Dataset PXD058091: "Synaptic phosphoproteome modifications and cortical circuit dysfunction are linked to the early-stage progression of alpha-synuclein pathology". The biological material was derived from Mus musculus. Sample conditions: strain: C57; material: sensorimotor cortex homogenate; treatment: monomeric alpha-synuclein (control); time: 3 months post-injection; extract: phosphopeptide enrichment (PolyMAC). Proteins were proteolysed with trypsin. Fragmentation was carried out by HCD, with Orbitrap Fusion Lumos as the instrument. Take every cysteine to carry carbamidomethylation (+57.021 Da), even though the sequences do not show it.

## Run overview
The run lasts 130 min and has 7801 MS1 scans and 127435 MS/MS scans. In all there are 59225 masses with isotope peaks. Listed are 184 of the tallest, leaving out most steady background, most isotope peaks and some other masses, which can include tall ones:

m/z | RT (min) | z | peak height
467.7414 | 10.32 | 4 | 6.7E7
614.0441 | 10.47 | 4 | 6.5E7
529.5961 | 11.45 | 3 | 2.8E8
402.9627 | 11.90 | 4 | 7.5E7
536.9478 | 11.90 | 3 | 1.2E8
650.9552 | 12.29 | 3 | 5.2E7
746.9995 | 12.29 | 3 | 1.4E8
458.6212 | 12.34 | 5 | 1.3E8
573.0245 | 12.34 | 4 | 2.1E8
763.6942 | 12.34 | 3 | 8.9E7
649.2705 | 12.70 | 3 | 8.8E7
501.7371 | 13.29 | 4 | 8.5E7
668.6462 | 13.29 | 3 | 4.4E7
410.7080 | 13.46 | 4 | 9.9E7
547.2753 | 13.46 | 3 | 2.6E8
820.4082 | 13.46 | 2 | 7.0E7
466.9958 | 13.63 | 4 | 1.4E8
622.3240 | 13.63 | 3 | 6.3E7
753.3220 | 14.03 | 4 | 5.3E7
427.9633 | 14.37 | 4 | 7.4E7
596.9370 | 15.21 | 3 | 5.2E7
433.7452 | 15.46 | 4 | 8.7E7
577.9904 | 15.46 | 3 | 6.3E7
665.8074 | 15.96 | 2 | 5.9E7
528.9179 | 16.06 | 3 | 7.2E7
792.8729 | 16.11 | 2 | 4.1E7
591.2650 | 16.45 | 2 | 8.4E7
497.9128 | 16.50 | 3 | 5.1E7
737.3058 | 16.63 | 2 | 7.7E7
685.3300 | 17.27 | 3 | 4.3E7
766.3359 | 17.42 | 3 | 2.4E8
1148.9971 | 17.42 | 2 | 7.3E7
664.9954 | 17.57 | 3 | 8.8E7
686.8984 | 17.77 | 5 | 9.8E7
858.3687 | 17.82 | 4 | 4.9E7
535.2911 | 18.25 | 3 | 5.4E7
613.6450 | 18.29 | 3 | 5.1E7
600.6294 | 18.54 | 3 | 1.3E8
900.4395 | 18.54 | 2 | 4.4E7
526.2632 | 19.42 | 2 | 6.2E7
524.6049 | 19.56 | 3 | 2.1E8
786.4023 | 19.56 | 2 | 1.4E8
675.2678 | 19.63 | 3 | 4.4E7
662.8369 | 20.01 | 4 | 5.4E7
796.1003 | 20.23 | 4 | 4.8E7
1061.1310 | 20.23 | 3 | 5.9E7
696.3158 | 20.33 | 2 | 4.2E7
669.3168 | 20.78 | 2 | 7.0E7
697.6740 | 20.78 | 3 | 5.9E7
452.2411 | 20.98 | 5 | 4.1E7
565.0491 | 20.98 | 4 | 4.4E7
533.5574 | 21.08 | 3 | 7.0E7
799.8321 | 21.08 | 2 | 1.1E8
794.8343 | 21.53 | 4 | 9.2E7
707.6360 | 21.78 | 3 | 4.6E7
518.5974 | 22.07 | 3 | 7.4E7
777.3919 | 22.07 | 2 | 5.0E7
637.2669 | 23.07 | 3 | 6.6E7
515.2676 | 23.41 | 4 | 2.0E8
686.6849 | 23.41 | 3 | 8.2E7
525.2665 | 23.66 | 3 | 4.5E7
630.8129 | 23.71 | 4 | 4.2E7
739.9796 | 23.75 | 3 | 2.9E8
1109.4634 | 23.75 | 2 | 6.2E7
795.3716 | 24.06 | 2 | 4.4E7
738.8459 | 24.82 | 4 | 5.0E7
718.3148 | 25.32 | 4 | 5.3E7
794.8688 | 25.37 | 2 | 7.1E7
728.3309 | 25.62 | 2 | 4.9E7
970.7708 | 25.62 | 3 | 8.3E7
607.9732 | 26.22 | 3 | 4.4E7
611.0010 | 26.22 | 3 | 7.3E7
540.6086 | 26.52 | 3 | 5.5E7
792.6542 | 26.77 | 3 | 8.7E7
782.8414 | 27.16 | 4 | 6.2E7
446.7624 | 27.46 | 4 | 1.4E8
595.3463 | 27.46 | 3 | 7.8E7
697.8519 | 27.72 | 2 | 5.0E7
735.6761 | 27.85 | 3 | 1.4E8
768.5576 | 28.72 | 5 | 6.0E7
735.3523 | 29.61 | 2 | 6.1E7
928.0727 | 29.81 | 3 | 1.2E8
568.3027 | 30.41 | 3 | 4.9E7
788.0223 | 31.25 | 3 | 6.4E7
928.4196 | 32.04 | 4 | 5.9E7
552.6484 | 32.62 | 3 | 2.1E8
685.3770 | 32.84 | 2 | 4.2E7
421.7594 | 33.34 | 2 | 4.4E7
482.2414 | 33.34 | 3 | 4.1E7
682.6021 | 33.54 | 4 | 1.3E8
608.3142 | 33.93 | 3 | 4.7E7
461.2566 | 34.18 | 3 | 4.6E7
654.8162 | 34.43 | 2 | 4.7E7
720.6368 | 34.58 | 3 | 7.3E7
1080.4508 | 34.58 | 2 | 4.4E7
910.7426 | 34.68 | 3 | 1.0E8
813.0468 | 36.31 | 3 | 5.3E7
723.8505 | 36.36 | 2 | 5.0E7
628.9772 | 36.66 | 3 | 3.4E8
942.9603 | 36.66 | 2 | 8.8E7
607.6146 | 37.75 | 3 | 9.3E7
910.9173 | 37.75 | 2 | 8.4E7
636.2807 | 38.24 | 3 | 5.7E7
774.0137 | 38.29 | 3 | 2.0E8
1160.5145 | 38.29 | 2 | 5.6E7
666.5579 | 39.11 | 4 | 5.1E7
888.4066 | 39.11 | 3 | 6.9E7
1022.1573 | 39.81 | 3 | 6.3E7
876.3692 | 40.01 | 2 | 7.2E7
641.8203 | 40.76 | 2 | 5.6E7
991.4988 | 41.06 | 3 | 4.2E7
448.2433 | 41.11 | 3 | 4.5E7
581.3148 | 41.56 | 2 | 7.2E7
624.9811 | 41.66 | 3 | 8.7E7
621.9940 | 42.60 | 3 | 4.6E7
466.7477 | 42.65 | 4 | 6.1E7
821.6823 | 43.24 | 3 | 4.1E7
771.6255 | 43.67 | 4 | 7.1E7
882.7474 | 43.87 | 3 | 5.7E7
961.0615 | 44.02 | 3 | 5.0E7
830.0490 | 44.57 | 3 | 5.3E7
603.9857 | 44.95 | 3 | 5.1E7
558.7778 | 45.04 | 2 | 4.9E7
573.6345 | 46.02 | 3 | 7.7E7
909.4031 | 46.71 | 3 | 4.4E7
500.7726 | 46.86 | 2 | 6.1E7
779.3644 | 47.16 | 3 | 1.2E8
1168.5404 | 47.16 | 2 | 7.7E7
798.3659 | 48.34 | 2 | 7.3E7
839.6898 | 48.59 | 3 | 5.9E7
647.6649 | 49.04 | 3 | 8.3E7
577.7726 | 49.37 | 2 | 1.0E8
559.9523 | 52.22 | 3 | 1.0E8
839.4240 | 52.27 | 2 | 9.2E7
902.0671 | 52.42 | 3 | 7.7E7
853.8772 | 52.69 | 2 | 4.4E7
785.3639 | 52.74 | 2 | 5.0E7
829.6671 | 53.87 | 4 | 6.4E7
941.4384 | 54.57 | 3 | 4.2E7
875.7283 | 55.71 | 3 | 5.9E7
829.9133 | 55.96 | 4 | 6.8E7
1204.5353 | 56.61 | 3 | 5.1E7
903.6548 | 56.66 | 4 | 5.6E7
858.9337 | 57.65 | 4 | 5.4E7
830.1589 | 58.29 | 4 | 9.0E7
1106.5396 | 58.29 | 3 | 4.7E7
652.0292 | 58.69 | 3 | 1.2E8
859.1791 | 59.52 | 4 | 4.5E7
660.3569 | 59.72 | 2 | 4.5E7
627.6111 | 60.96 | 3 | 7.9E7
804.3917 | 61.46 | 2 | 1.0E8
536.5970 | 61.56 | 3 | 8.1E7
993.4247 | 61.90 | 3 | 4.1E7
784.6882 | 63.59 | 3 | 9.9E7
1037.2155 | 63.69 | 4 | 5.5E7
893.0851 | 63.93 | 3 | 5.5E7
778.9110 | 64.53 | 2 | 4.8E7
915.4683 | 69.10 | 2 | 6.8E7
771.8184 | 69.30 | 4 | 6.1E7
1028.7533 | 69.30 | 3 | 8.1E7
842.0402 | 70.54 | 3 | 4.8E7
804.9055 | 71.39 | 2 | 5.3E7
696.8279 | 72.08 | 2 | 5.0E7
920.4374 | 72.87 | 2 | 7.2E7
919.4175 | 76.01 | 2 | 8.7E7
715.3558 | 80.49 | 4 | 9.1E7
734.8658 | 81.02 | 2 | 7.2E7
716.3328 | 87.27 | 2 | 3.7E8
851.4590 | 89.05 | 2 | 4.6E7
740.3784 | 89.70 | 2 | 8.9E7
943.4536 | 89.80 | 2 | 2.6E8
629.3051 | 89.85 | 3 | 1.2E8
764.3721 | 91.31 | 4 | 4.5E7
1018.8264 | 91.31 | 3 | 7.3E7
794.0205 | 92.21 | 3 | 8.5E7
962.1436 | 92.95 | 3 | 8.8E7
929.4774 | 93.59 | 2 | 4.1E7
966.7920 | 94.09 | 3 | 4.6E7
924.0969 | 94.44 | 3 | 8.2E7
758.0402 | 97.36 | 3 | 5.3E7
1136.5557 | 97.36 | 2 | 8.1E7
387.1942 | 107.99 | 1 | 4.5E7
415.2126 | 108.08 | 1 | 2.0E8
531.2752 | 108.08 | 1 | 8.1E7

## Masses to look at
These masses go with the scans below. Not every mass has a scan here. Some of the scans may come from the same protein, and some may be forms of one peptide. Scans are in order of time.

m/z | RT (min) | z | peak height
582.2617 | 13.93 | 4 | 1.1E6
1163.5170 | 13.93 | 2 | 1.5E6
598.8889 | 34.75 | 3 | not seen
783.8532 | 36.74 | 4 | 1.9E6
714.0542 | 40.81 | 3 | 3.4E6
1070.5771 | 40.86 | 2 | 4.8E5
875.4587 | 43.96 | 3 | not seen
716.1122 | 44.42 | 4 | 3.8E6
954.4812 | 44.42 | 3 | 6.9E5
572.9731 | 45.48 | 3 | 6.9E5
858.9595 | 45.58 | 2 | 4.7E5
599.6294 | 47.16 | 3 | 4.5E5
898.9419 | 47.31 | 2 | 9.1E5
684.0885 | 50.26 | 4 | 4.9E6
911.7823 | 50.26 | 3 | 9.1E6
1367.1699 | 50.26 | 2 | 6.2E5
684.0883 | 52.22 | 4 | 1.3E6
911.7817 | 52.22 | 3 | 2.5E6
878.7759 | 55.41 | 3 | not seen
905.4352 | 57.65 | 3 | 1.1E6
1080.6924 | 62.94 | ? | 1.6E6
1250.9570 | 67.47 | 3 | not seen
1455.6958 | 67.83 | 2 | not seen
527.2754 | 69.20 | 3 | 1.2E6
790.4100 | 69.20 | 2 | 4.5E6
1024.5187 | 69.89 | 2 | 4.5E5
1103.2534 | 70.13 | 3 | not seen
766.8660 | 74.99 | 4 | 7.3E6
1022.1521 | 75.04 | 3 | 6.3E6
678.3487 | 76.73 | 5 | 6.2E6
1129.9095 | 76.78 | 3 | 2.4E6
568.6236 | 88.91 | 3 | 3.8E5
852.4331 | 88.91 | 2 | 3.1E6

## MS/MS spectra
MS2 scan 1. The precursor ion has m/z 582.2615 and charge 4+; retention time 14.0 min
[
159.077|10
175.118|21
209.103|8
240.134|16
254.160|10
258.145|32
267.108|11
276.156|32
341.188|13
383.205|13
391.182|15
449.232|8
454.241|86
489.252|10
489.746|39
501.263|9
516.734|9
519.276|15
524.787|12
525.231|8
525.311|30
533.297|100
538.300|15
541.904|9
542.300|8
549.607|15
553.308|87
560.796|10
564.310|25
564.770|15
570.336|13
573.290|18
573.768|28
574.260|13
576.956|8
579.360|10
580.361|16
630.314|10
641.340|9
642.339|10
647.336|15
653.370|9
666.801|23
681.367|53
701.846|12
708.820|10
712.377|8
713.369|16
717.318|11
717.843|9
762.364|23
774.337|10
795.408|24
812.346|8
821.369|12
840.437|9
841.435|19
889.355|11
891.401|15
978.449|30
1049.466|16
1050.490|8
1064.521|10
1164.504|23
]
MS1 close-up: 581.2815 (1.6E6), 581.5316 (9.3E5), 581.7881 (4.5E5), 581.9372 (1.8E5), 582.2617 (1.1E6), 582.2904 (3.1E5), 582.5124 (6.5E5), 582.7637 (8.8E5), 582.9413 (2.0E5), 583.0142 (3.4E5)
Proposed sequence: RPEAVQNTS(+79.97)VDASEDQKDEK, probability 90% / RPEAVQNT(+79.97)SVDASEDQKDEK, probability 10%
The doubt is over which residue is modified.
Ions assigned under the best match: [(159.077, "int AS"), (254.160, "b2"), (258.145, "y2-H2O"), (276.156, "y2"), (341.188, "b6²⁺"), (383.205, "b3"), (391.182, "y3"), (454.241, "b4"), (501.263, "y4-H2O"), (516.734, "y9-NH3²⁺"), (519.276, "y4"), (525.311, "a5"), (553.308, "b5"), (630.314, "y5-NH3"), (647.336, "y5"), (653.370, "a6"), (666.801, "y12-H3PO4²⁺"), (681.367, "b6"), (717.318, "y13-H3PO4²⁺"), (762.364, "y6"), (795.408, "b7"), (891.401, "y7"), (978.449, "y8"), (1049.466, "y9"), (1164.504, "y10")]

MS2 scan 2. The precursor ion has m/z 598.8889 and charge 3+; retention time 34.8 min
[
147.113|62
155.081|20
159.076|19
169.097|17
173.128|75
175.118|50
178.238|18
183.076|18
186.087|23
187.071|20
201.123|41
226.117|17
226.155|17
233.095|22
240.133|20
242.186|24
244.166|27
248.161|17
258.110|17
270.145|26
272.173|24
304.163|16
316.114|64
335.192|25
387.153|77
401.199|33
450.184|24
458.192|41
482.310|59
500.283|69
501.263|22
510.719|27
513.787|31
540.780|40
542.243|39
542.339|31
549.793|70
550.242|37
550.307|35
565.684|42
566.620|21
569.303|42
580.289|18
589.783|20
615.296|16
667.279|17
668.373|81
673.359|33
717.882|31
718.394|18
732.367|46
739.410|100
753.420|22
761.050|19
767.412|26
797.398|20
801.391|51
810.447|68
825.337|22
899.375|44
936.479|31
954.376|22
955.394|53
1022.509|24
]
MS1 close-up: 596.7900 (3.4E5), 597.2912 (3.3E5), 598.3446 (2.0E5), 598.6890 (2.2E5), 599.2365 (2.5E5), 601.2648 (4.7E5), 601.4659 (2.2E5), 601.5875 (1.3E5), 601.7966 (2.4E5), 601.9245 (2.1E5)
Proposed sequence: no reliable match

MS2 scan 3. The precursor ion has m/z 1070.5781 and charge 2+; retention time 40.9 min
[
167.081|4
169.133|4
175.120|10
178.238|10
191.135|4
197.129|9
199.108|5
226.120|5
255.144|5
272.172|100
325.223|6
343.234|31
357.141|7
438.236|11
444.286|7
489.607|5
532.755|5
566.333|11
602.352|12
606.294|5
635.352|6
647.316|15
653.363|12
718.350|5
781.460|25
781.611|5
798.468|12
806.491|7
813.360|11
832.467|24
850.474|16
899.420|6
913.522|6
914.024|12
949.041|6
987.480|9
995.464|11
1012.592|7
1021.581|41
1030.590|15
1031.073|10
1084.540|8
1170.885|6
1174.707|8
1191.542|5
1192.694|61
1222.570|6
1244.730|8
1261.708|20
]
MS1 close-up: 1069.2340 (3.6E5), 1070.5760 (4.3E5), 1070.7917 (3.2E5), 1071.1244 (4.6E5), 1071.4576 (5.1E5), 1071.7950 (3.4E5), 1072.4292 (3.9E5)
Proposed sequence: KSPSGPVKS(+79.97)PPLSPVGTTPVK, probability 90%
Ions assigned: [(169.133, "int PV-CO"), (197.129, "int PV"), (199.108, "b2-NH3"), (325.223, "y3-H2O"), (343.234, "y3"), (438.236, "int PSGPV"), (444.286, "y4"), (566.333, "int PSGPVK"), (602.352, "y6"), (635.352, "b7-H2O"), (653.363, "b7"), (781.460, "b8"), (798.468, "y8"), (850.474, "b9-H3PO4"), (914.024, "y19-H3PO4²⁺"), (1021.581, "prec-H3PO4²⁺"), (1192.694, "y12"), (1261.708, "y13-H3PO4")]

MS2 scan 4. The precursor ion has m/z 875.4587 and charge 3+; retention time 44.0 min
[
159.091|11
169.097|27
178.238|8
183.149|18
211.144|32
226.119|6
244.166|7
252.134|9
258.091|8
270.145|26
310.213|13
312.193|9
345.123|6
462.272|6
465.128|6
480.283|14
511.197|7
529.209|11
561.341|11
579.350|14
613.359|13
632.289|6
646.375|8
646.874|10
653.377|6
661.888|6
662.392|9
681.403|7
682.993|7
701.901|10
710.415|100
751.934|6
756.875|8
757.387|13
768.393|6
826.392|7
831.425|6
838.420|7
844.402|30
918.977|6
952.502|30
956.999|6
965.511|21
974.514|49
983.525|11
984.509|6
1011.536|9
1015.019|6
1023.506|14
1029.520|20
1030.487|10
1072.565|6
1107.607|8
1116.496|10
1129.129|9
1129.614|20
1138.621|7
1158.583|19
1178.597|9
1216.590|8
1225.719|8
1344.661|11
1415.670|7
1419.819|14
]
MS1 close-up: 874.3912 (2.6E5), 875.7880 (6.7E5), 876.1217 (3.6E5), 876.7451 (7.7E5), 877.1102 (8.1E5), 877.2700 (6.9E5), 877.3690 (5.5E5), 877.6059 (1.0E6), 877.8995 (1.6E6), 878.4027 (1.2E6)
Proposed sequence: PATPLVPCSTT(+79.97)PPPPPPRPPSRPK, probability 85%
Ions assigned: [(169.097, "b2"), (183.149, "int PL-CO"), (211.144, "int PL"), (244.166, "y2"), (252.134, "b3-H2O"), (258.091, "int PC"), (270.145, "b3"), (310.213, "int PLV"), (312.193, "int TPL"), (345.123, "int PCS"), (462.272, "b5-H2O"), (480.283, "b5"), (561.341, "b6-H2O"), (579.350, "b6"), (613.359, "y11²⁺"), (653.377, "y12-NH3²⁺"), (661.888, "y12²⁺"), (662.392, "y12²⁺+i"), (681.403, "y6"), (701.901, "y13-NH3²⁺"), (710.415, "y13²⁺"), (751.934, "y14-H3PO4²⁺"), (974.514, "y18-H3PO4²⁺"), (1023.506, "y18²⁺"), (1129.129, "y21-H3PO4²⁺"), (1225.719, "y11"), (1419.819, "y13")]

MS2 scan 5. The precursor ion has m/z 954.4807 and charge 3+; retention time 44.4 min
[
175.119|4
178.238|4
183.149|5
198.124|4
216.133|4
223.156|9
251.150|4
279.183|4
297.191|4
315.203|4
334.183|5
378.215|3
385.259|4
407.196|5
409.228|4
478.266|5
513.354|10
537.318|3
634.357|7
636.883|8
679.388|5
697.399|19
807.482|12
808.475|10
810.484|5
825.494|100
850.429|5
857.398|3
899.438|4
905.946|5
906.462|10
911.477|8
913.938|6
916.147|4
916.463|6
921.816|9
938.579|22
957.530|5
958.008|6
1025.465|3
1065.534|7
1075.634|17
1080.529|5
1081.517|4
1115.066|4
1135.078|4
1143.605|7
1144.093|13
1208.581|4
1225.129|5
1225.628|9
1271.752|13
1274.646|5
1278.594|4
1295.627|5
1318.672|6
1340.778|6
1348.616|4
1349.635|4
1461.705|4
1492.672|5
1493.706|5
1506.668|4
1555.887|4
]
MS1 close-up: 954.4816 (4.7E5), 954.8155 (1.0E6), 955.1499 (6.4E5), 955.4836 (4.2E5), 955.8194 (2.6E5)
Proposed sequence: KSVYGVTDETQSQS(+79.97)PVHIPSQPIRK, probability 98%
Ions assigned: [(198.124, "b2-H2O"), (216.133, "b2"), (223.156, "int HI-CO"), (251.150, "int HI"), (297.191, "b3-H2O"), (315.203, "b3"), (478.266, "b4"), (513.354, "y4"), (634.357, "b6"), (679.388, "int PSQPIR"), (807.482, "y7-H2O"), (808.475, "y7-NH3"), (825.494, "y7"), (850.429, "b8"), (921.816, "prec-H3PO4³⁺"), (938.579, "y8"), (1075.634, "y9"), (1080.529, "b10"), (1143.605, "y21-H3PO4²⁺"), (1208.581, "b11"), (1225.129, "y22-H3PO4²⁺"), (1225.628, "y22-H3PO4²⁺+i"), (1271.752, "y11"), (1274.646, "y23-H3PO4²⁺"), (1278.594, "b12-NH3"), (1295.627, "b12"), (1340.778, "y12-H3PO4"), (1349.635, "b24-NH3²⁺"), (1555.887, "y14-H3PO4")]

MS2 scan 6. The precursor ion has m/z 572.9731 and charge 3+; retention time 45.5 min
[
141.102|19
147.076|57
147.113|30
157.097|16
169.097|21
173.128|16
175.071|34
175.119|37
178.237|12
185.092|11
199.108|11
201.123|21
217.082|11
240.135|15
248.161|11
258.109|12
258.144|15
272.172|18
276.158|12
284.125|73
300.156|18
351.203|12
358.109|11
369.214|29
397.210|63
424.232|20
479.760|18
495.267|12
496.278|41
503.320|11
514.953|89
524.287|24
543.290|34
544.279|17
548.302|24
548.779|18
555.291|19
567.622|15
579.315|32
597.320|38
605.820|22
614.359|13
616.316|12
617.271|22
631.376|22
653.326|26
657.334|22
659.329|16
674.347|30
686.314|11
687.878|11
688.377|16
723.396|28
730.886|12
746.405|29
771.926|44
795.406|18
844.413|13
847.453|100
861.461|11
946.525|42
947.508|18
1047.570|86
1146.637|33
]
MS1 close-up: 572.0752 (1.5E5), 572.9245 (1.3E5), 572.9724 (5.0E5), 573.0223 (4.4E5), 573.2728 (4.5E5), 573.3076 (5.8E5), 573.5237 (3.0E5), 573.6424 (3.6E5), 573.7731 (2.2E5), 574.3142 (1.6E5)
Proposed sequence: SSPADLVTVTDQKVEK, probability 99%
Ions assigned: [(147.076, "a2"), (147.113, "y1"), (175.071, "b2"), (258.144, "y2-H2O"), (276.158, "y2"), (284.125, "int PAD"), (300.156, "int ADL"), (397.210, "int PADL"), (424.232, "y7²⁺"), (496.278, "int PADLV"), (503.320, "y4"), (514.953, "y14³⁺"), (524.287, "y9²⁺"), (614.359, "y5-NH3"), (631.376, "y5"), (687.878, "y12²⁺"), (688.377, "y12²⁺+i"), (723.396, "y13²⁺"), (746.405, "y6"), (771.926, "y14²⁺"), (847.453, "y7"), (946.525, "y8"), (1047.570, "y9"), (1146.637, "y10")]

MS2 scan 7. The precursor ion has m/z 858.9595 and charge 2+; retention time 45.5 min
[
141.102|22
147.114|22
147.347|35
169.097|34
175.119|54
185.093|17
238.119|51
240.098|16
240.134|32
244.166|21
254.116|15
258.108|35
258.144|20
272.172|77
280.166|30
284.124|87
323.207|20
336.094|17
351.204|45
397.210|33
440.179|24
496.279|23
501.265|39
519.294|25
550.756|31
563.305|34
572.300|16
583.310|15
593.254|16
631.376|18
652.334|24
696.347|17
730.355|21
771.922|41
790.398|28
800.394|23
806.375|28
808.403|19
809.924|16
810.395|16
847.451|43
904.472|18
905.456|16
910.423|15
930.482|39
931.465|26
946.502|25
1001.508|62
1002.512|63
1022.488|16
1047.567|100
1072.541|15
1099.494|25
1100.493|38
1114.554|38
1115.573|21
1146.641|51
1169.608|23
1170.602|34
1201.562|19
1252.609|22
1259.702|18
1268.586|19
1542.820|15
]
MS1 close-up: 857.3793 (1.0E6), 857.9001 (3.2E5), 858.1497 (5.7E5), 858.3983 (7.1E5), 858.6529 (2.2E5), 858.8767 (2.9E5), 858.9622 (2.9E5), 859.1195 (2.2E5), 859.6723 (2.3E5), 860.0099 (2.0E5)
The same neutral mass as scan 6, at another charge and at about the same time. Shared peaks include that scan's y1, y5, y7, y9, y10 and y14²⁺.
Proposed sequence: SSPADLVTVTDQKVEK, probability 99%
Ions assigned: [(147.114, "y1"), (254.116, "b3-H2O"), (258.144, "y2-H2O"), (284.124, "int PAD"), (397.210, "int PADL"), (440.179, "b5-H2O"), (496.279, "int PADLV"), (631.376, "y5"), (652.334, "b7-H2O"), (771.922, "y14²⁺"), (847.451, "y7"), (946.502, "y8"), (1047.567, "y9"), (1146.641, "y10"), (1259.702, "y11"), (1542.820, "y14")]

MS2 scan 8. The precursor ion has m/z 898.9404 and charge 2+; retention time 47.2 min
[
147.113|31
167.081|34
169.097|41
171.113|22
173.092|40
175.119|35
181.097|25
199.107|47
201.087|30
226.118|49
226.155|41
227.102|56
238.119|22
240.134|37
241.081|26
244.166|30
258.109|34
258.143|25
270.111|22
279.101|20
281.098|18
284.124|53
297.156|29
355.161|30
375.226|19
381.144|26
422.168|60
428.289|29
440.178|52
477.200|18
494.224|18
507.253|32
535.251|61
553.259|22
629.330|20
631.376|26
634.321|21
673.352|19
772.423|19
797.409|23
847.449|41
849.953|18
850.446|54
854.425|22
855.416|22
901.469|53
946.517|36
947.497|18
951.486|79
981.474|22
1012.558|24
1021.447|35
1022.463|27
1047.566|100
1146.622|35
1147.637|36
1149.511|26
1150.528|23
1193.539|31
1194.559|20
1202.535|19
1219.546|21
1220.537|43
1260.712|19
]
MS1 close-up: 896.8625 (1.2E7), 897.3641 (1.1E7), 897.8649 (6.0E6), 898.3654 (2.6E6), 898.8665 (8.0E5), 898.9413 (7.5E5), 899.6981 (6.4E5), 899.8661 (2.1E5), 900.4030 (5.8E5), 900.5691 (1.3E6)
Against scan 7, this peptide measures about 79.96 Da heavier. Shared peaks include scan 7's y1, y5, y7, y8 and y9.
Proposed sequence: S(+79.97)SPADLVTVTDQKVEK, probability 55% / SS(+79.97)PADLVTVTDQKVEK, probability 45%
The doubt is over which residue is modified.
Ions assigned under the best match: [(147.113, "y1"), (258.143, "y2-H2O"), (375.226, "y3"), (440.178, "b5-H3PO4"), (553.259, "b6-H3PO4"), (631.376, "y5"), (847.449, "y7"), (849.953, "prec-H3PO4²⁺"), (946.517, "y8"), (1047.566, "y9")]

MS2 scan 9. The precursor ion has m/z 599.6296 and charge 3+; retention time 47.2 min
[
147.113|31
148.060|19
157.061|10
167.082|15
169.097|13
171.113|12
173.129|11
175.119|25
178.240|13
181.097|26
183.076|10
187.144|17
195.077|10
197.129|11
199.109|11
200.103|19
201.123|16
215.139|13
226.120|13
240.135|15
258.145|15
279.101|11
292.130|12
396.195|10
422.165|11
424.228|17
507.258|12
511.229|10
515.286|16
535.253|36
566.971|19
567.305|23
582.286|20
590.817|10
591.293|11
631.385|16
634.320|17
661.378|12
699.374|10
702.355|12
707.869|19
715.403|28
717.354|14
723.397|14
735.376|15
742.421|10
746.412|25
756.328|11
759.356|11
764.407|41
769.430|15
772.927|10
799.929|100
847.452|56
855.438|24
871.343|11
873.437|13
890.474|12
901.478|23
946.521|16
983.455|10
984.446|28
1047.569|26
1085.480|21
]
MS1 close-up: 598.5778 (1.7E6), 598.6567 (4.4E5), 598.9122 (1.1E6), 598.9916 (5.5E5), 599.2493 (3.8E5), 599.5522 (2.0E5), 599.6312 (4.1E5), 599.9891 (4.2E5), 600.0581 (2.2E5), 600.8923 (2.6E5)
Against scan 7, this peptide measures about 79.96 Da heavier. Shared peaks include that scan's y1, y5, y7, y8 and y9.
Proposed sequence: SS(+79.97)PADLVTVTDQKVEK, probability 65% / S(+79.97)SPADLVTVTDQKVEK, probability 30%
The doubt is over which residue is modified.
Ions assigned under the best match: [(147.113, "y1"), (157.061, "b2-H3PO4"), (258.145, "y2-H2O"), (424.228, "y7²⁺"), (515.286, "y9-H2O²⁺"), (566.971, "prec-H3PO4³⁺"), (567.305, "prec-H3PO4³⁺+i"), (631.385, "y5"), (723.397, "y13²⁺"), (746.412, "y6"), (847.452, "y7"), (946.521, "y8"), (1047.569, "y9")]

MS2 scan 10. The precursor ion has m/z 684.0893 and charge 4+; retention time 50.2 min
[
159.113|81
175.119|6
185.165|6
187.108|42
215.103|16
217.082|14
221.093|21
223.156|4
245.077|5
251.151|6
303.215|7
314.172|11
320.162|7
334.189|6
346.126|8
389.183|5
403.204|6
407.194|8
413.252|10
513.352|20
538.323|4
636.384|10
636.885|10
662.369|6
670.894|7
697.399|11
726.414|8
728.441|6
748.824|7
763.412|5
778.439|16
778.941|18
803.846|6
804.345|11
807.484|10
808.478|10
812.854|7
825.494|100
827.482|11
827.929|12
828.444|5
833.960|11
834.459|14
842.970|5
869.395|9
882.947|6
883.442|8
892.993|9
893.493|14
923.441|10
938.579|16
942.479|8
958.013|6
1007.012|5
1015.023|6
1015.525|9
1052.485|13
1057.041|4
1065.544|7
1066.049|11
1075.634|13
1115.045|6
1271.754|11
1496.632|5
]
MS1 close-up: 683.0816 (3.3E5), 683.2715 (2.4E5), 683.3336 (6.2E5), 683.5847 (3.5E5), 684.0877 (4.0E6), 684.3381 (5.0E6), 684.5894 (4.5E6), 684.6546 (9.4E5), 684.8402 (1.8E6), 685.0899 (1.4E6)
Against scan 5, the neutral mass is about 128.09 Da lighter. Shared peaks include scan 5's y4, y7, y8, y9 and y11. Shifted by that mass: scan 5's b3 to 187.108 (b2 here).
Proposed sequence: SVYGVTDETQSQS(+79.97)PVHIPSQPIRK, probability 98%
Ions assigned: [(159.113, "a2"), (187.108, "b2"), (217.082, "int TD"), (221.093, "int YG"), (223.156, "int HI-CO"), (245.077, "int DE"), (251.151, "int HI"), (303.215, "y2"), (320.162, "int VYG"), (334.189, "int PVH"), (346.126, "int TDE"), (389.183, "b4-H2O"), (407.194, "b4"), (413.252, "y7²⁺"), (513.352, "y4"), (538.323, "y9²⁺"), (636.384, "y11²⁺"), (636.885, "y11²⁺+i"), (670.894, "y12-H3PO4²⁺"), (728.441, "y6"), (778.439, "y14-H3PO4²⁺"), (778.941, "y14-H3PO4²⁺+i"), (807.484, "y7-H2O"), (825.494, "y7"), (882.947, "y15-NH3²⁺"), (883.442, "y15-NH3²⁺+i"), (892.993, "y16-H3PO4²⁺"), (893.493, "y16-H3PO4²⁺+i"), (938.579, "y8"), (1015.023, "y18-H3PO4²⁺"), (1015.525, "y18-H3PO4²⁺+i"), (1065.544, "y19-H3PO4²⁺"), (1066.049, "y19-H3PO4²⁺+i"), (1075.634, "y9"), (1271.754, "y11")]
Looks chimeric with: DVVIQDDDVECTMVEKR, 3+, precursor 684.32. Ions: y1 175.119, b2 215.103, b3 314.172, y5 662.369, y6 763.412, y7 923.441, y8 1052.485, y12 1496.632

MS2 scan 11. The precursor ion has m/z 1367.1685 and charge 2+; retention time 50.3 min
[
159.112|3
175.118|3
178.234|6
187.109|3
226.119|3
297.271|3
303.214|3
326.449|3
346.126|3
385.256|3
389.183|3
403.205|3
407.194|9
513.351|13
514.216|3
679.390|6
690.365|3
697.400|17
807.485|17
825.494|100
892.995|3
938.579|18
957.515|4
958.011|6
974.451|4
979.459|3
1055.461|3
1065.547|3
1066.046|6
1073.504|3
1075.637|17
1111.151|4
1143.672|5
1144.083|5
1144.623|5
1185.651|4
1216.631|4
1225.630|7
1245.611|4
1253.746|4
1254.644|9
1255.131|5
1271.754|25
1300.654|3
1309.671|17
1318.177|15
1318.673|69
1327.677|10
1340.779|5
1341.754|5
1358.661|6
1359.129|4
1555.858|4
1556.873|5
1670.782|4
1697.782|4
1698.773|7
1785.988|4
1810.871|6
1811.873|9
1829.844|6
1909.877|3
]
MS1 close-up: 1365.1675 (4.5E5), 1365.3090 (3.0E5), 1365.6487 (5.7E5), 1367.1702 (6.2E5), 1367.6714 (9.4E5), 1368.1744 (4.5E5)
Same neutral mass as scan 10, in a different charge state and at about the same time. Recurring here: that scan's b2, b4, y2, y4, y7, y8, y9 and y11.
Proposed sequence: SVYGVTDETQSQS(+79.97)PVHIPSQPIRK, probability 95%
Ions assigned: [(159.112, "a2"), (187.109, "b2"), (226.119, "int QP"), (303.214, "y2"), (346.126, "int TDE"), (389.183, "b4-H2O"), (407.194, "b4"), (513.351, "y4"), (679.390, "int PSQPIR"), (807.485, "y7-H2O"), (825.494, "y7"), (892.995, "y16-H3PO4²⁺"), (938.579, "y8"), (957.515, "y17-H3PO4²⁺"), (958.011, "y17-H3PO4²⁺+i"), (1065.547, "y19-H3PO4²⁺"), (1066.046, "y19-H3PO4²⁺+i"), (1075.637, "y9"), (1253.746, "y11-H2O"), (1271.754, "y11"), (1318.177, "prec-H3PO4²⁺"), (1340.779, "y12-H3PO4"), (1358.661, "prec-NH3²⁺"), (1555.858, "y14-H3PO4"), (1556.873, "y14-H3PO4+i"), (1697.782, "b16-H3PO4"), (1698.773, "b16-H3PO4+i"), (1810.871, "b17-H3PO4"), (1811.873, "b17-H3PO4+i")]

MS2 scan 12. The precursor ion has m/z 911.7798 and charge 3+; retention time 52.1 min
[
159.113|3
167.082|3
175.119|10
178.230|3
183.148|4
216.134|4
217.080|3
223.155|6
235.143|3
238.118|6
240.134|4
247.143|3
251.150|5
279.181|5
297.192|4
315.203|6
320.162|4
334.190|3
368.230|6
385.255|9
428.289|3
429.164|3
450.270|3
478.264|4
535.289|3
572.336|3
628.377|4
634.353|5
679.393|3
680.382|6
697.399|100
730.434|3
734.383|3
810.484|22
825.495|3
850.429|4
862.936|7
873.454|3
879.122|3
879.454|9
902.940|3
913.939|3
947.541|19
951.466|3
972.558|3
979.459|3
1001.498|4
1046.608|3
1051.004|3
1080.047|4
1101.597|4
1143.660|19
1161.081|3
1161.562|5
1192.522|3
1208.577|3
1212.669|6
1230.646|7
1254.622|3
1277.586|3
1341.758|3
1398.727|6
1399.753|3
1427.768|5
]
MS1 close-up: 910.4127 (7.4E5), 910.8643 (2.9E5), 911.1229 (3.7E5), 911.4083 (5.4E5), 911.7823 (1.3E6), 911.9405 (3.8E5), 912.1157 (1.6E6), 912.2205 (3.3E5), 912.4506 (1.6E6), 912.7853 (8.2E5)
Compared with scan 5, the neutral mass is about 128.10 Da lighter. Recurring here: scan 5's b2, b3, b4, b6, b8 and b11. Shifted by that mass: that scan's y4 to 385.255 (y3 here), y7 to 697.399 (y6 here), y8 to 810.484 (y7 here), y9 to 947.541 (y8 here), y11 to 1143.660 (y10 here).
Proposed sequence: KSVYGVTDETQSQS(+79.97)PVHIPSQPIR, probability 95%
Ions assigned: [(175.119, "y1"), (216.134, "b2"), (217.080, "int TD"), (223.155, "int HI-CO"), (251.150, "int HI"), (297.192, "b3-H2O"), (315.203, "b3"), (320.162, "int VYG"), (368.230, "y3-NH3"), (385.255, "y3"), (450.270, "a4"), (478.264, "b4"), (535.289, "b5"), (572.336, "y10²⁺"), (634.353, "b6"), (679.393, "y6-H2O"), (697.399, "y6"), (810.484, "y7"), (850.429, "b8"), (879.122, "prec-H3PO4³⁺"), (879.454, "prec-H3PO4³⁺+i"), (947.541, "y8"), (1001.498, "y18-H3PO4²⁺"), (1046.608, "y9"), (1143.660, "y10"), (1161.081, "y21-H3PO4²⁺"), (1208.577, "b11"), (1427.768, "y13-H3PO4")]

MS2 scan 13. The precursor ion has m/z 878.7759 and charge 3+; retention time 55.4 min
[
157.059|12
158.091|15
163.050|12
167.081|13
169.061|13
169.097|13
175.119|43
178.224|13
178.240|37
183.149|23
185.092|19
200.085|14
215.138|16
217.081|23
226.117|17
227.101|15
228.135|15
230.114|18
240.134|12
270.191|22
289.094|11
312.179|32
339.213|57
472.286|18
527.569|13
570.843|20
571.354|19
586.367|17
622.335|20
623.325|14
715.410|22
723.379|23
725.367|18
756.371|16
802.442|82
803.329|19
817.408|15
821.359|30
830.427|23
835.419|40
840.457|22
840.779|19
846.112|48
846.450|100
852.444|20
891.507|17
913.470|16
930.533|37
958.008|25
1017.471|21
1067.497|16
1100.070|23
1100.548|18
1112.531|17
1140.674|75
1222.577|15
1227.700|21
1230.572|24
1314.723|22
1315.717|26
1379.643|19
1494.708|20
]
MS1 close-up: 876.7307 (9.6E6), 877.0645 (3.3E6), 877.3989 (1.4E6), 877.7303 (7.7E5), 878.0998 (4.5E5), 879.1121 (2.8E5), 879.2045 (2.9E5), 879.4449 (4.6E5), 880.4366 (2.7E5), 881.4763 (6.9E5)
Proposed sequence: RIS(+79.97)PADTPVSESSSPLKSEVLAQR, probability 99%
Ions assigned: [(158.091, "y1-NH3"), (167.081, "int SP-H2O"), (169.097, "int PA"), (175.119, "y1"), (185.092, "int SP"), (217.081, "int DT"), (270.191, "b2"), (339.213, "b3-H3PO4"), (570.843, "y10²⁺"), (586.367, "y5"), (622.335, "b6-H3PO4"), (715.410, "y6"), (723.379, "b7-H3PO4"), (802.442, "y7"), (821.359, "b7"), (846.112, "prec-H3PO4³⁺"), (846.450, "prec-H3PO4³⁺+i"), (930.533, "y8"), (958.008, "y18²⁺"), (1017.471, "b9"), (1140.674, "y10"), (1227.700, "y11"), (1314.723, "y12"), (1315.717, "y12+i")]

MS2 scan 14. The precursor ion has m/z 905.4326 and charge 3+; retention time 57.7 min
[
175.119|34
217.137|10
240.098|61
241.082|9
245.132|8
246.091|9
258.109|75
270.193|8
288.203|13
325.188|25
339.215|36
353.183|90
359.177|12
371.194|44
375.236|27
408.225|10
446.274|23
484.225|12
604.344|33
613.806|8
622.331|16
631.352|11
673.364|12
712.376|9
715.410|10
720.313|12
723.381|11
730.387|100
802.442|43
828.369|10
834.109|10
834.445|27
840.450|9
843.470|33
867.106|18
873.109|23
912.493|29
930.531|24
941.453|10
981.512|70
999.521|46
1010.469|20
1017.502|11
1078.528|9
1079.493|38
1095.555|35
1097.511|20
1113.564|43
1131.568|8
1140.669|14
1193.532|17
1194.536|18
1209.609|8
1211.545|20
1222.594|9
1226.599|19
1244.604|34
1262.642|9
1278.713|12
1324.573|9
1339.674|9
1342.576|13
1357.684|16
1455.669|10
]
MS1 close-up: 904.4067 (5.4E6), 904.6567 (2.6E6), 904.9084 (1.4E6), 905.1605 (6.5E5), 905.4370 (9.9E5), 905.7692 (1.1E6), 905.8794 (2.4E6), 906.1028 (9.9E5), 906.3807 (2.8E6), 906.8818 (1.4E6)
Proposed sequence: RIS(+79.97)PADTPVSESSS(+79.97)PLKSEVLAQR, probability 50% / RIS(+79.97)PADTPVS(+79.97)ESSSPLKSEVLAQR, probability 15% / RIS(+79.97)PADTPVSESS(+79.97)SPLKSEVLAQR, probability 10% / RIS(+79.97)PADTPVSES(+79.97)SSPLKSEVLAQR, probability 10%
The doubt is over which residue is modified.
Ions assigned under the best match: [(175.119, "y1"), (270.193, "b2"), (339.215, "b3-H3PO4"), (622.331, "b6-H3PO4"), (715.410, "y6"), (720.313, "b6"), (723.381, "b7-H3PO4"), (802.442, "y7"), (930.531, "y8"), (1140.669, "y10"), (1222.594, "b12-H3PO4")]

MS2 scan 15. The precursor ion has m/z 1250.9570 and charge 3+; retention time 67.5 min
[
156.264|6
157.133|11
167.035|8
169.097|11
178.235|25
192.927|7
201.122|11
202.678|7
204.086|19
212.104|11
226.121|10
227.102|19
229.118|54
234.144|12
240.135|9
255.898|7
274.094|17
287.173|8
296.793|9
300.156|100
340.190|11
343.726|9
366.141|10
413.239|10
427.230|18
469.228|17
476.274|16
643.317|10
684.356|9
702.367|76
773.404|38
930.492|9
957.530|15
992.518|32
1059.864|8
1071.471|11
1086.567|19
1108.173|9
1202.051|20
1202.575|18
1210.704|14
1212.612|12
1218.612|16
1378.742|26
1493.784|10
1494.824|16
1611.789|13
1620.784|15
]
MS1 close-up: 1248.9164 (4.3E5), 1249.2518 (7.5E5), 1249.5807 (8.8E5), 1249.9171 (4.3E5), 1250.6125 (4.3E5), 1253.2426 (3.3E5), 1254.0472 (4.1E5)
Proposed sequence: VEAIPNSKSEEETS(+79.97)PLVTHQNPAGPVAIAPELESK isolated at M+2, probability 55% / VEAIPNSKSEEETSPLVT(+79.97)HQNPAGPVAIAPELESK isolated at M+2, probability 10% / VEAIPNSKSEEET(+79.97)SPLVTHQNPAGPVAIAPELESK isolated at M+2, probability 10%
The doubt is over which residue is modified.
Ions assigned under the best match: [(169.097, "int PA"), (201.122, "a2"), (212.104, "int PN"), (226.121, "int PAG"), (227.102, "int PE"), (229.118, "b2"), (234.144, "y2"), (300.156, "b3"), (413.239, "b4"), (427.230, "int PNSK"), (469.228, "int PELE"), (476.274, "y4"), (684.356, "y6-H2O"), (702.367, "y6"), (773.404, "y7"), (957.530, "y9"), (1218.612, "y23²⁺"), (1378.742, "y14")]

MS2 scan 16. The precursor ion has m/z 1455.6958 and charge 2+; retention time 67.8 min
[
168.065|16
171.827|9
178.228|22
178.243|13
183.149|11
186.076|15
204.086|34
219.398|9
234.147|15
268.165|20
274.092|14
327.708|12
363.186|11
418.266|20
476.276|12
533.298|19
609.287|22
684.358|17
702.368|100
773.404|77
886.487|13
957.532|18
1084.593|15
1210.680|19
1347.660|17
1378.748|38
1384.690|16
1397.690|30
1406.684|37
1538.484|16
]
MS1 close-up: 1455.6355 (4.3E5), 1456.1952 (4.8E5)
Proposed sequence: SEEETS(+79.97)PLVTHQNPAGPVAIAPELESK, probability 75% / SEEET(+79.97)SPLVTHQNPAGPVAIAPELESK, probability 10% / S(+79.97)EEETSPLVTHQNPAGPVAIAPELESK, probability 5%
The doubt is over which residue is modified.
Ions assigned under the best match: [(234.147, "y2"), (268.165, "int PVA"), (363.186, "y3"), (476.276, "y4"), (684.358, "y6-H2O"), (702.368, "y6"), (773.404, "y7"), (886.487, "y8"), (957.532, "y9"), (1084.593, "y21²⁺"), (1210.680, "y12"), (1347.660, "y25²⁺"), (1378.748, "y14"), (1406.684, "prec-H3PO4²⁺")]

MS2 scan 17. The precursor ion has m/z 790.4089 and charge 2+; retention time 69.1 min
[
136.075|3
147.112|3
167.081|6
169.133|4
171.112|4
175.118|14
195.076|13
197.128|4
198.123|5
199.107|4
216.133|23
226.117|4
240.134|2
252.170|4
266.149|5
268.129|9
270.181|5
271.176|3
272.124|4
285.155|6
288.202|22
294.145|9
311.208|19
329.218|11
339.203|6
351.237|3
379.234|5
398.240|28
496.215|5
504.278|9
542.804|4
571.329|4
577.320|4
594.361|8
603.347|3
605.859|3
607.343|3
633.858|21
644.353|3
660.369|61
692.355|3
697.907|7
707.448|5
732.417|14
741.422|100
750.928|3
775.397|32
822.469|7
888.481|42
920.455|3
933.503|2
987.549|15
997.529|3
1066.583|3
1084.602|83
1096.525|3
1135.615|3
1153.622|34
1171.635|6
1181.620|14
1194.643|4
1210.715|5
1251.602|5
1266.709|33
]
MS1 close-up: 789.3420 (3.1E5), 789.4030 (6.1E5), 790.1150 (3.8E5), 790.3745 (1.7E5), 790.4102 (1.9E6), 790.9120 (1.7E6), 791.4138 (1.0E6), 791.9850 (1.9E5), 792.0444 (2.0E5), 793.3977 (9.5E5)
Proposed sequence: SKLS(+79.97)PVLDGVSELR, probability 99%
Ions assigned: [(169.133, "int PV-CO"), (175.118, "y1"), (197.128, "int PV"), (198.123, "b2-H2O"), (199.107, "b2-NH3"), (216.133, "b2"), (271.176, "y2-NH3"), (272.124, "int DGV"), (288.202, "y2"), (311.208, "b3-H2O"), (329.218, "b3"), (398.240, "b4-H3PO4"), (496.215, "b4"), (504.278, "y4"), (542.804, "y10²⁺"), (577.320, "y11-H3PO4²⁺"), (594.361, "b6-H3PO4"), (603.347, "y5"), (633.858, "y12-H3PO4²⁺"), (660.369, "y6"), (697.907, "y13-H3PO4²⁺"), (707.448, "b7-H3PO4"), (741.422, "prec-H3PO4²⁺"), (775.397, "y7"), (822.469, "b8-H3PO4"), (888.481, "y8"), (920.455, "b8"), (987.549, "y9"), (1066.583, "y10-H2O"), (1084.602, "y10"), (1153.622, "y11-H3PO4"), (1194.643, "b12-H3PO4"), (1251.602, "y11"), (1266.709, "y12-H3PO4")]

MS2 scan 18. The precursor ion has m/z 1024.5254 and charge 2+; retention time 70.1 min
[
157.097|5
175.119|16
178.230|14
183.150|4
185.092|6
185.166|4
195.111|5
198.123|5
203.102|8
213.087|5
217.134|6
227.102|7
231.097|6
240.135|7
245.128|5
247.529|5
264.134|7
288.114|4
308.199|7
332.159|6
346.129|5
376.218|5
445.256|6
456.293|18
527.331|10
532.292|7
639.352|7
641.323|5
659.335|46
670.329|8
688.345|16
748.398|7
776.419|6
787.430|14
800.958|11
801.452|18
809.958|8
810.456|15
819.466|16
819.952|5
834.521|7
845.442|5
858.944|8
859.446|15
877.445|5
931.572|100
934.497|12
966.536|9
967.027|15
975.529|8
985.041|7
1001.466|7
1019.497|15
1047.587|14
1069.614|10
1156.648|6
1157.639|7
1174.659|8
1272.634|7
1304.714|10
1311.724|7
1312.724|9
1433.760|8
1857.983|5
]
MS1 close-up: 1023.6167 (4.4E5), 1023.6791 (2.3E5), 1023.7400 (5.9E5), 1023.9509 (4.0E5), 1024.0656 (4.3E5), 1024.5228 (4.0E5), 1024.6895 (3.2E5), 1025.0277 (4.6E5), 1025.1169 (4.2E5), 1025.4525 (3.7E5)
Proposed sequence: PFSPPIHSSS(+79.97)PPPIAPLAR, probability 75% / PFSPPIHS(+79.97)SSPPPIAPLAR, probability 15%
The doubt is over which residue is modified.
Ions assigned under the best match: [(175.119, "y1"), (217.134, "a2"), (245.128, "b2"), (308.199, "int PPI"), (332.159, "b3"), (445.256, "int PPIH"), (456.293, "y4"), (527.331, "y5"), (532.292, "int PPIHS"), (639.352, "b6"), (809.958, "y16-H3PO4²⁺"), (834.521, "y8"), (858.944, "y16²⁺"), (859.446, "y16²⁺+i"), (931.572, "y9"), (975.529, "prec-H3PO4²⁺"), (1019.497, "b10-H3PO4"), (1174.659, "y12-H3PO4"), (1272.634, "y12"), (1311.724, "y13-H3PO4"), (1312.724, "y13-H3PO4+i")]

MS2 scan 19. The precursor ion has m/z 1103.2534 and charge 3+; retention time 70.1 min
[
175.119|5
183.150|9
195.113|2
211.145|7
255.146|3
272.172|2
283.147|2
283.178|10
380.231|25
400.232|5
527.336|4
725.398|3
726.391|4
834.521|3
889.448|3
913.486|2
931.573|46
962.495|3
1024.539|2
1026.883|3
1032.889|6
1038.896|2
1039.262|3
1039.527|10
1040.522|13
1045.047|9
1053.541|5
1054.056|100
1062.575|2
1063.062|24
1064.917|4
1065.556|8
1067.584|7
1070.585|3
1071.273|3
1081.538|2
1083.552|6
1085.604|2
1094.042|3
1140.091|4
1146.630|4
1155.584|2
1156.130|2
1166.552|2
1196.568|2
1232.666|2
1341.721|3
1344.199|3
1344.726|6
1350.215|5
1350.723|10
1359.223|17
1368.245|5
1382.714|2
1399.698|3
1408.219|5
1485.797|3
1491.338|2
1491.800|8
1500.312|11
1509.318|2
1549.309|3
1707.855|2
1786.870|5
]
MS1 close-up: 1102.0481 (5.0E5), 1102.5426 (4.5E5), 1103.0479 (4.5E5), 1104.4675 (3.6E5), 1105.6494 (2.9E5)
Proposed sequence: LPPGKPGVGDVSRPFSPPIHSSS(+79.97)PPPIAPLAR, probability 55% / LPPGKPGVGDVSRPFSPPIHS(+79.97)SSPPPIAPLAR, probability 15% / LPPGKPGVGDVSRPFSPPIHSS(+79.97)SPPPIAPLAR, probability 5% / LPPGKPGVGDVSRPFS(+79.97)PPIHSSSPPPIAPLAR, probability 5%
The doubt is over which residue is modified.
Ions assigned under the best match: [(175.119, "y1"), (183.150, "a2"), (211.145, "b2"), (283.178, "int PGK"), (380.231, "int PPGK"), (527.336, "y5"), (834.521, "y8"), (931.573, "y9"), (1024.539, "y19²⁺"), (1065.556, "y31³⁺"), (1070.585, "prec-H3PO4³⁺"), (1081.538, "y10-NH3"), (1140.091, "b23-H3PO4²⁺"), (1146.630, "y22-H3PO4²⁺"), (1232.666, "y24-H3PO4²⁺"), (1359.223, "y27-H3PO4²⁺"), (1382.714, "b27-NH3²⁺"), (1399.698, "y27-NH3²⁺"), (1408.219, "y27²⁺"), (1500.312, "y30-H3PO4²⁺"), (1549.309, "y30²⁺")]

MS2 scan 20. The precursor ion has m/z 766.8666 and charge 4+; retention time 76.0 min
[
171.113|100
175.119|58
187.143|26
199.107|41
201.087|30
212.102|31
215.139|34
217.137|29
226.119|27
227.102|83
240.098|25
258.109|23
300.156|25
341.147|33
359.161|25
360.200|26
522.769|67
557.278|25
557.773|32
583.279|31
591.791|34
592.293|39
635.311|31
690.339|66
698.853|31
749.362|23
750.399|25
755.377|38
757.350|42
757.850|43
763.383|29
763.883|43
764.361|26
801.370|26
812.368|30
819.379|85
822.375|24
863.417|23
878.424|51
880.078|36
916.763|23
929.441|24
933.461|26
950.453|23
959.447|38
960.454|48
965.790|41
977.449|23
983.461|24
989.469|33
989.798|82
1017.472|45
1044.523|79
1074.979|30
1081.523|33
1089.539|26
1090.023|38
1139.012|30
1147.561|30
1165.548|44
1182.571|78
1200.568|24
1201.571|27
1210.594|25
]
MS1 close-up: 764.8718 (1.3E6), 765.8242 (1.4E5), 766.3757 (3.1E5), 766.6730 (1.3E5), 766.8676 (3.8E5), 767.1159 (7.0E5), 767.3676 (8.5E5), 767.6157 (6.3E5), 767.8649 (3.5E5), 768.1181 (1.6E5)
Proposed sequence: VAEQTFIKDDYLETLSS(+79.97)PKECGLGQR, probability 85%
Ions assigned: [(171.113, "b2"), (175.119, "y1"), (300.156, "b3"), (360.200, "y3"), (522.769, "y9²⁺"), (557.278, "y10-H3PO4²⁺"), (690.339, "y6"), (749.362, "b19³⁺"), (801.370, "y7-H2O"), (812.368, "y14-H2O²⁺"), (819.379, "y7"), (950.453, "y16-H2O²⁺"), (959.447, "y16²⁺"), (1044.523, "y9"), (1089.539, "y19-H3PO4²⁺"), (1147.561, "b10"), (1200.568, "y11-H3PO4"), (1201.571, "y11-H3PO4+i")]

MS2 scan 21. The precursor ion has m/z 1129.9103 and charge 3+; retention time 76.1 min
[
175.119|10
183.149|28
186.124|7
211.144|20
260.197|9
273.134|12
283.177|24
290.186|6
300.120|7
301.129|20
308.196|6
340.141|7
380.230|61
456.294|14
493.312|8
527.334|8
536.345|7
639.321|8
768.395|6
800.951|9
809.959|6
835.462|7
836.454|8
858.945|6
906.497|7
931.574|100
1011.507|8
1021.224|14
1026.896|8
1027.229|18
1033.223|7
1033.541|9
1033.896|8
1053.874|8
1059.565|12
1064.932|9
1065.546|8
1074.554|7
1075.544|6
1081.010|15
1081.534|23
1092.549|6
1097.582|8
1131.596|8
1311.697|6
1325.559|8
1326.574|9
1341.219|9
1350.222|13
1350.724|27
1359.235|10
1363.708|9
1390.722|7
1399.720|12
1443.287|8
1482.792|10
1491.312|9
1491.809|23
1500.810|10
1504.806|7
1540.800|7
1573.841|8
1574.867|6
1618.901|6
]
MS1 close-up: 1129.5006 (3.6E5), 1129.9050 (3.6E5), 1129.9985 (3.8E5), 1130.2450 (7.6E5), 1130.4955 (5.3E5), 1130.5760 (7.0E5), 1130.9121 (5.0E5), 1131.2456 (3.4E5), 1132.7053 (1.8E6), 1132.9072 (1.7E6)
Proposed sequence: LPPGKPGVGDVSRPFS(+79.97)PPIHSSS(+79.97)PPPIAPLAR, probability 45% / LPPGKPGVGDVSRPFS(+79.97)PPIHS(+79.97)SSPPPIAPLAR, probability 30% / LPPGKPGVGDVSRPFS(+79.97)PPIHSS(+79.97)SPPPIAPLAR, probability 15%
The doubt is over which residue is modified.
Ions assigned under the best match: [(175.119, "y1"), (183.149, "a2"), (211.144, "b2"), (283.177, "int PGK"), (290.186, "b3-H2O"), (308.196, "b3"), (380.230, "int PPGK"), (456.294, "y4"), (493.312, "b5"), (527.334, "y5"), (809.959, "y16-H3PO4²⁺"), (858.945, "y16²⁺"), (931.574, "y9"), (1081.534, "y10-NH3"), (1311.697, "y13-H3PO4"), (1504.806, "b15"), (1573.841, "b16-H3PO4"), (1618.901, "y16-H3PO4")]

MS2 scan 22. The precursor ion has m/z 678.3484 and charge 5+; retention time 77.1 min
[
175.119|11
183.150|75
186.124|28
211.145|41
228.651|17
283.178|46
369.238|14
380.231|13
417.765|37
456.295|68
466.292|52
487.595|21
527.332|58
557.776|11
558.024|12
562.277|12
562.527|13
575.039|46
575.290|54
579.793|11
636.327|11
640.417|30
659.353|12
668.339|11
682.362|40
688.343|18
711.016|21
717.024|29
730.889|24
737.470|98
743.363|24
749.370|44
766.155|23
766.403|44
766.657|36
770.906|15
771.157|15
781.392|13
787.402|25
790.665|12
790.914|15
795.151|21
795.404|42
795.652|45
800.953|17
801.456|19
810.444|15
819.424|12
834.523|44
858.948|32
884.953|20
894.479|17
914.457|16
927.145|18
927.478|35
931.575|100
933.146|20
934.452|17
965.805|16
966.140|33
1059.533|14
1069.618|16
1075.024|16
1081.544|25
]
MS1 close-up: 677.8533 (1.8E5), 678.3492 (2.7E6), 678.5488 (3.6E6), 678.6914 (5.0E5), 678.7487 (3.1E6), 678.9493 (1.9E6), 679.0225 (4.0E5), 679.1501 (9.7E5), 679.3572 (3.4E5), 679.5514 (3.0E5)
Proposed sequence: LPPGKPGVGDVSRPFS(+79.97)PPIHS(+79.97)SSPPPIAPLAR, probability 30% / LPPGKPGVGDVSRPFS(+79.97)PPIHSSS(+79.97)PPPIAPLAR, probability 30% / LPPGKPGVGDVS(+79.97)RPFSPPIHS(+79.97)SSPPPIAPLAR, probability 10% / LPPGKPGVGDVS(+79.97)RPFSPPIHSSS(+79.97)PPPIAPLAR, probability 10%
The doubt is over which residue is modified.
Ions assigned under the best match: [(175.119, "y1"), (183.150, "a2"), (186.124, "int GK"), (211.145, "b2"), (228.651, "y4²⁺"), (283.178, "int PGK"), (369.238, "y7²⁺"), (380.231, "int PPGK"), (417.765, "y8²⁺"), (456.295, "y4"), (466.292, "y9²⁺"), (527.332, "y5"), (640.417, "y6"), (737.470, "y7"), (834.523, "y8"), (858.948, "y16²⁺"), (884.953, "b17²⁺"), (914.457, "y25³⁺"), (931.575, "y9"), (965.805, "y27³⁺"), (966.140, "y27³⁺+i")]

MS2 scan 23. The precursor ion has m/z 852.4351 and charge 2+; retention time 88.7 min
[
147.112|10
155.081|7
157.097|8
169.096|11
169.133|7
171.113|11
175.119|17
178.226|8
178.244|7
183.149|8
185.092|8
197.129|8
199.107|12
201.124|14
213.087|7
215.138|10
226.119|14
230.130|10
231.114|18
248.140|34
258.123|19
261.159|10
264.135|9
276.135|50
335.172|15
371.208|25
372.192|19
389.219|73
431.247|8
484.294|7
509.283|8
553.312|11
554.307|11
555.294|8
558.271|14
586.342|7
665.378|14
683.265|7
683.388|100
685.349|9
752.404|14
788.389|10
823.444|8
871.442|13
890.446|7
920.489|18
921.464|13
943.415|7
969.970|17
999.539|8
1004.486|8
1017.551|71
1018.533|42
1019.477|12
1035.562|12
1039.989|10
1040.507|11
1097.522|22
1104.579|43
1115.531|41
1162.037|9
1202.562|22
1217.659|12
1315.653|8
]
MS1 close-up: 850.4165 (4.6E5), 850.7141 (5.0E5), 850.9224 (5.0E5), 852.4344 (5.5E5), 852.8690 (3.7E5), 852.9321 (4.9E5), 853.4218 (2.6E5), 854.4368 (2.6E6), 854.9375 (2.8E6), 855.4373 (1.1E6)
Proposed sequence: QFLISPPAS(+79.97)PPVGWK, probability 99%
Ions assigned: [(147.112, "y1"), (157.097, "int VG"), (169.096, "int PA"), (169.133, "int PV-CO"), (185.092, "int SP"), (197.129, "int PV"), (201.124, "int IS"), (248.140, "a2"), (258.123, "b2-H2O"), (261.159, "int FL"), (276.135, "b2"), (371.208, "b3-H2O"), (372.192, "b3-NH3"), (389.219, "b3"), (484.294, "b4-H2O"), (509.283, "y10-H3PO4²⁺"), (558.271, "y10²⁺"), (586.342, "y5"), (683.388, "y6"), (752.404, "y7-H3PO4"), (823.444, "y8-H3PO4"), (920.489, "y9-H3PO4"), (1017.551, "y10-H3PO4"), (1097.522, "y10-H2O"), (1104.579, "y11-H3PO4"), (1115.531, "y10"), (1202.562, "y11"), (1217.659, "y12-H3PO4"), (1315.653, "y12")]

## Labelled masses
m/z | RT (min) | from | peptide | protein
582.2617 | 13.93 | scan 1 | RPEAVQNTS(+79.97)VDASEDQKDEK (site uncertain) | Pde2a
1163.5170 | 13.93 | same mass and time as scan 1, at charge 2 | RPEAVQNTS(+79.97)VDASEDQKDEK (site uncertain) | Pde2a
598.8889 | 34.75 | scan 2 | not assigned | -
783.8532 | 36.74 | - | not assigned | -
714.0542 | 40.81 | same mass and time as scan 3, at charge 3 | KSPSGPVKS(+79.97)PPLSPVGTTPVK | Ashwin (Q922M7)
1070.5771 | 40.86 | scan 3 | KSPSGPVKS(+79.97)PPLSPVGTTPVK | Ashwin (Q922M7)
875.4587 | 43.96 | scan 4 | PATPLVPCSTT(+79.97)PPPPPPRPPSRPK | Sgip1
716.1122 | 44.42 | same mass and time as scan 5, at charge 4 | KSVYGVTDETQSQS(+79.97)PVHIPSQPIRK | Rgs6
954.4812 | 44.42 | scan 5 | KSVYGVTDETQSQS(+79.97)PVHIPSQPIRK | Rgs6
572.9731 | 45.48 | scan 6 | SSPADLVTVTDQKVEK | Impa1
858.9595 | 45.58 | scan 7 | SSPADLVTVTDQKVEK | Impa1
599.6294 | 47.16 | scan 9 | SS(+79.97)PADLVTVTDQKVEK (site uncertain) | Impa1
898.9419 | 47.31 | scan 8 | S(+79.97)SPADLVTVTDQKVEK (site uncertain) | Impa1
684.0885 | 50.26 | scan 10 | SVYGVTDETQSQS(+79.97)PVHIPSQPIRK | Rgs6
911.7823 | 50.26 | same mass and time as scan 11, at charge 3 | SVYGVTDETQSQS(+79.97)PVHIPSQPIRK | Rgs6
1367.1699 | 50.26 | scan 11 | SVYGVTDETQSQS(+79.97)PVHIPSQPIRK | Rgs6
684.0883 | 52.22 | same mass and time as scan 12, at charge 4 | KSVYGVTDETQSQS(+79.97)PVHIPSQPIR | Rgs6
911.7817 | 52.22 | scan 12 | KSVYGVTDETQSQS(+79.97)PVHIPSQPIR | Rgs6
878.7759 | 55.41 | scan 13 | RIS(+79.97)PADTPVSESSSPLKSEVLAQR | Tbr1
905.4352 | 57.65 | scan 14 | RIS(+79.97)PADTPVSESSS(+79.97)PLKSEVLAQR (site uncertain) | Tbr1
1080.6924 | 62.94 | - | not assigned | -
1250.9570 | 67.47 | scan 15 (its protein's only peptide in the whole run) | VEAIPNSKSEEETS(+79.97)PLVTHQNPAGPVAIAPELESK isolated at M+2 (uncertain) | Slc1a4, if the peptide is right (rests on one peptide)
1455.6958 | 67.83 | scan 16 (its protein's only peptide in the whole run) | SEEETS(+79.97)PLVTHQNPAGPVAIAPELESK (site uncertain) | Slc1a4 (rests on one peptide)
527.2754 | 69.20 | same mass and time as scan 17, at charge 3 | SKLS(+79.97)PVLDGVSELR | Tbr1
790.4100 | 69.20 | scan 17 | SKLS(+79.97)PVLDGVSELR | Tbr1
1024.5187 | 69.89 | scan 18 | PFSPPIHSSS(+79.97)PPPIAPLAR (site uncertain) | Sgip1
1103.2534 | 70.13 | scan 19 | LPPGKPGVGDVSRPFSPPIHSSS(+79.97)PPPIAPLAR (site uncertain) | Sgip1
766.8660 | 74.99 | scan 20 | VAEQTFIKDDYLETLSS(+79.97)PKECGLGQR | Sgip1
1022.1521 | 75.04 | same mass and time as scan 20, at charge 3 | VAEQTFIKDDYLETLSS(+79.97)PKECGLGQR | Sgip1
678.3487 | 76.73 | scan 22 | LPPGKPGVGDVSRPFS(+79.97)PPIHS(+79.97)SSPPPIAPLAR (only a guess) | Sgip1, if the peptide is right
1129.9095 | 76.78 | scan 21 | LPPGKPGVGDVSRPFS(+79.97)PPIHSSS(+79.97)PPPIAPLAR (site uncertain) | Sgip1
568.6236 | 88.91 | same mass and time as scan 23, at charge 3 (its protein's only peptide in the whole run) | QFLISPPAS(+79.97)PPVGWK | Rcan1 (or a close relative) (rests on one peptide)
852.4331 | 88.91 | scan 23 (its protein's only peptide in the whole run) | QFLISPPAS(+79.97)PPVGWK | Rcan1 (or a close relative) (rests on one peptide)

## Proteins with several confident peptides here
- Scans 4, 18, 19, 20 and 21: 4 peptides of SH3-containing GRB2-like protein 3-interacting protein 1 (Sgip1, Q8VD37). These scans cover residues 382-407 and 445-500 of its 806 residues. Scan 22 may belong here too.
- Scans 5, 10, 11 and 12: 3 peptides of Regulator of G-protein signaling 6 (Rgs6, Q9Z2H2). These scans cover residues 231-255 of its 472 residues.
- Scans 13, 14 and 17: 2 peptides of T-box brain protein 1 (Tbr1, Q64336). These scans cover residues 81-94 and 638-661 of its 681 residues.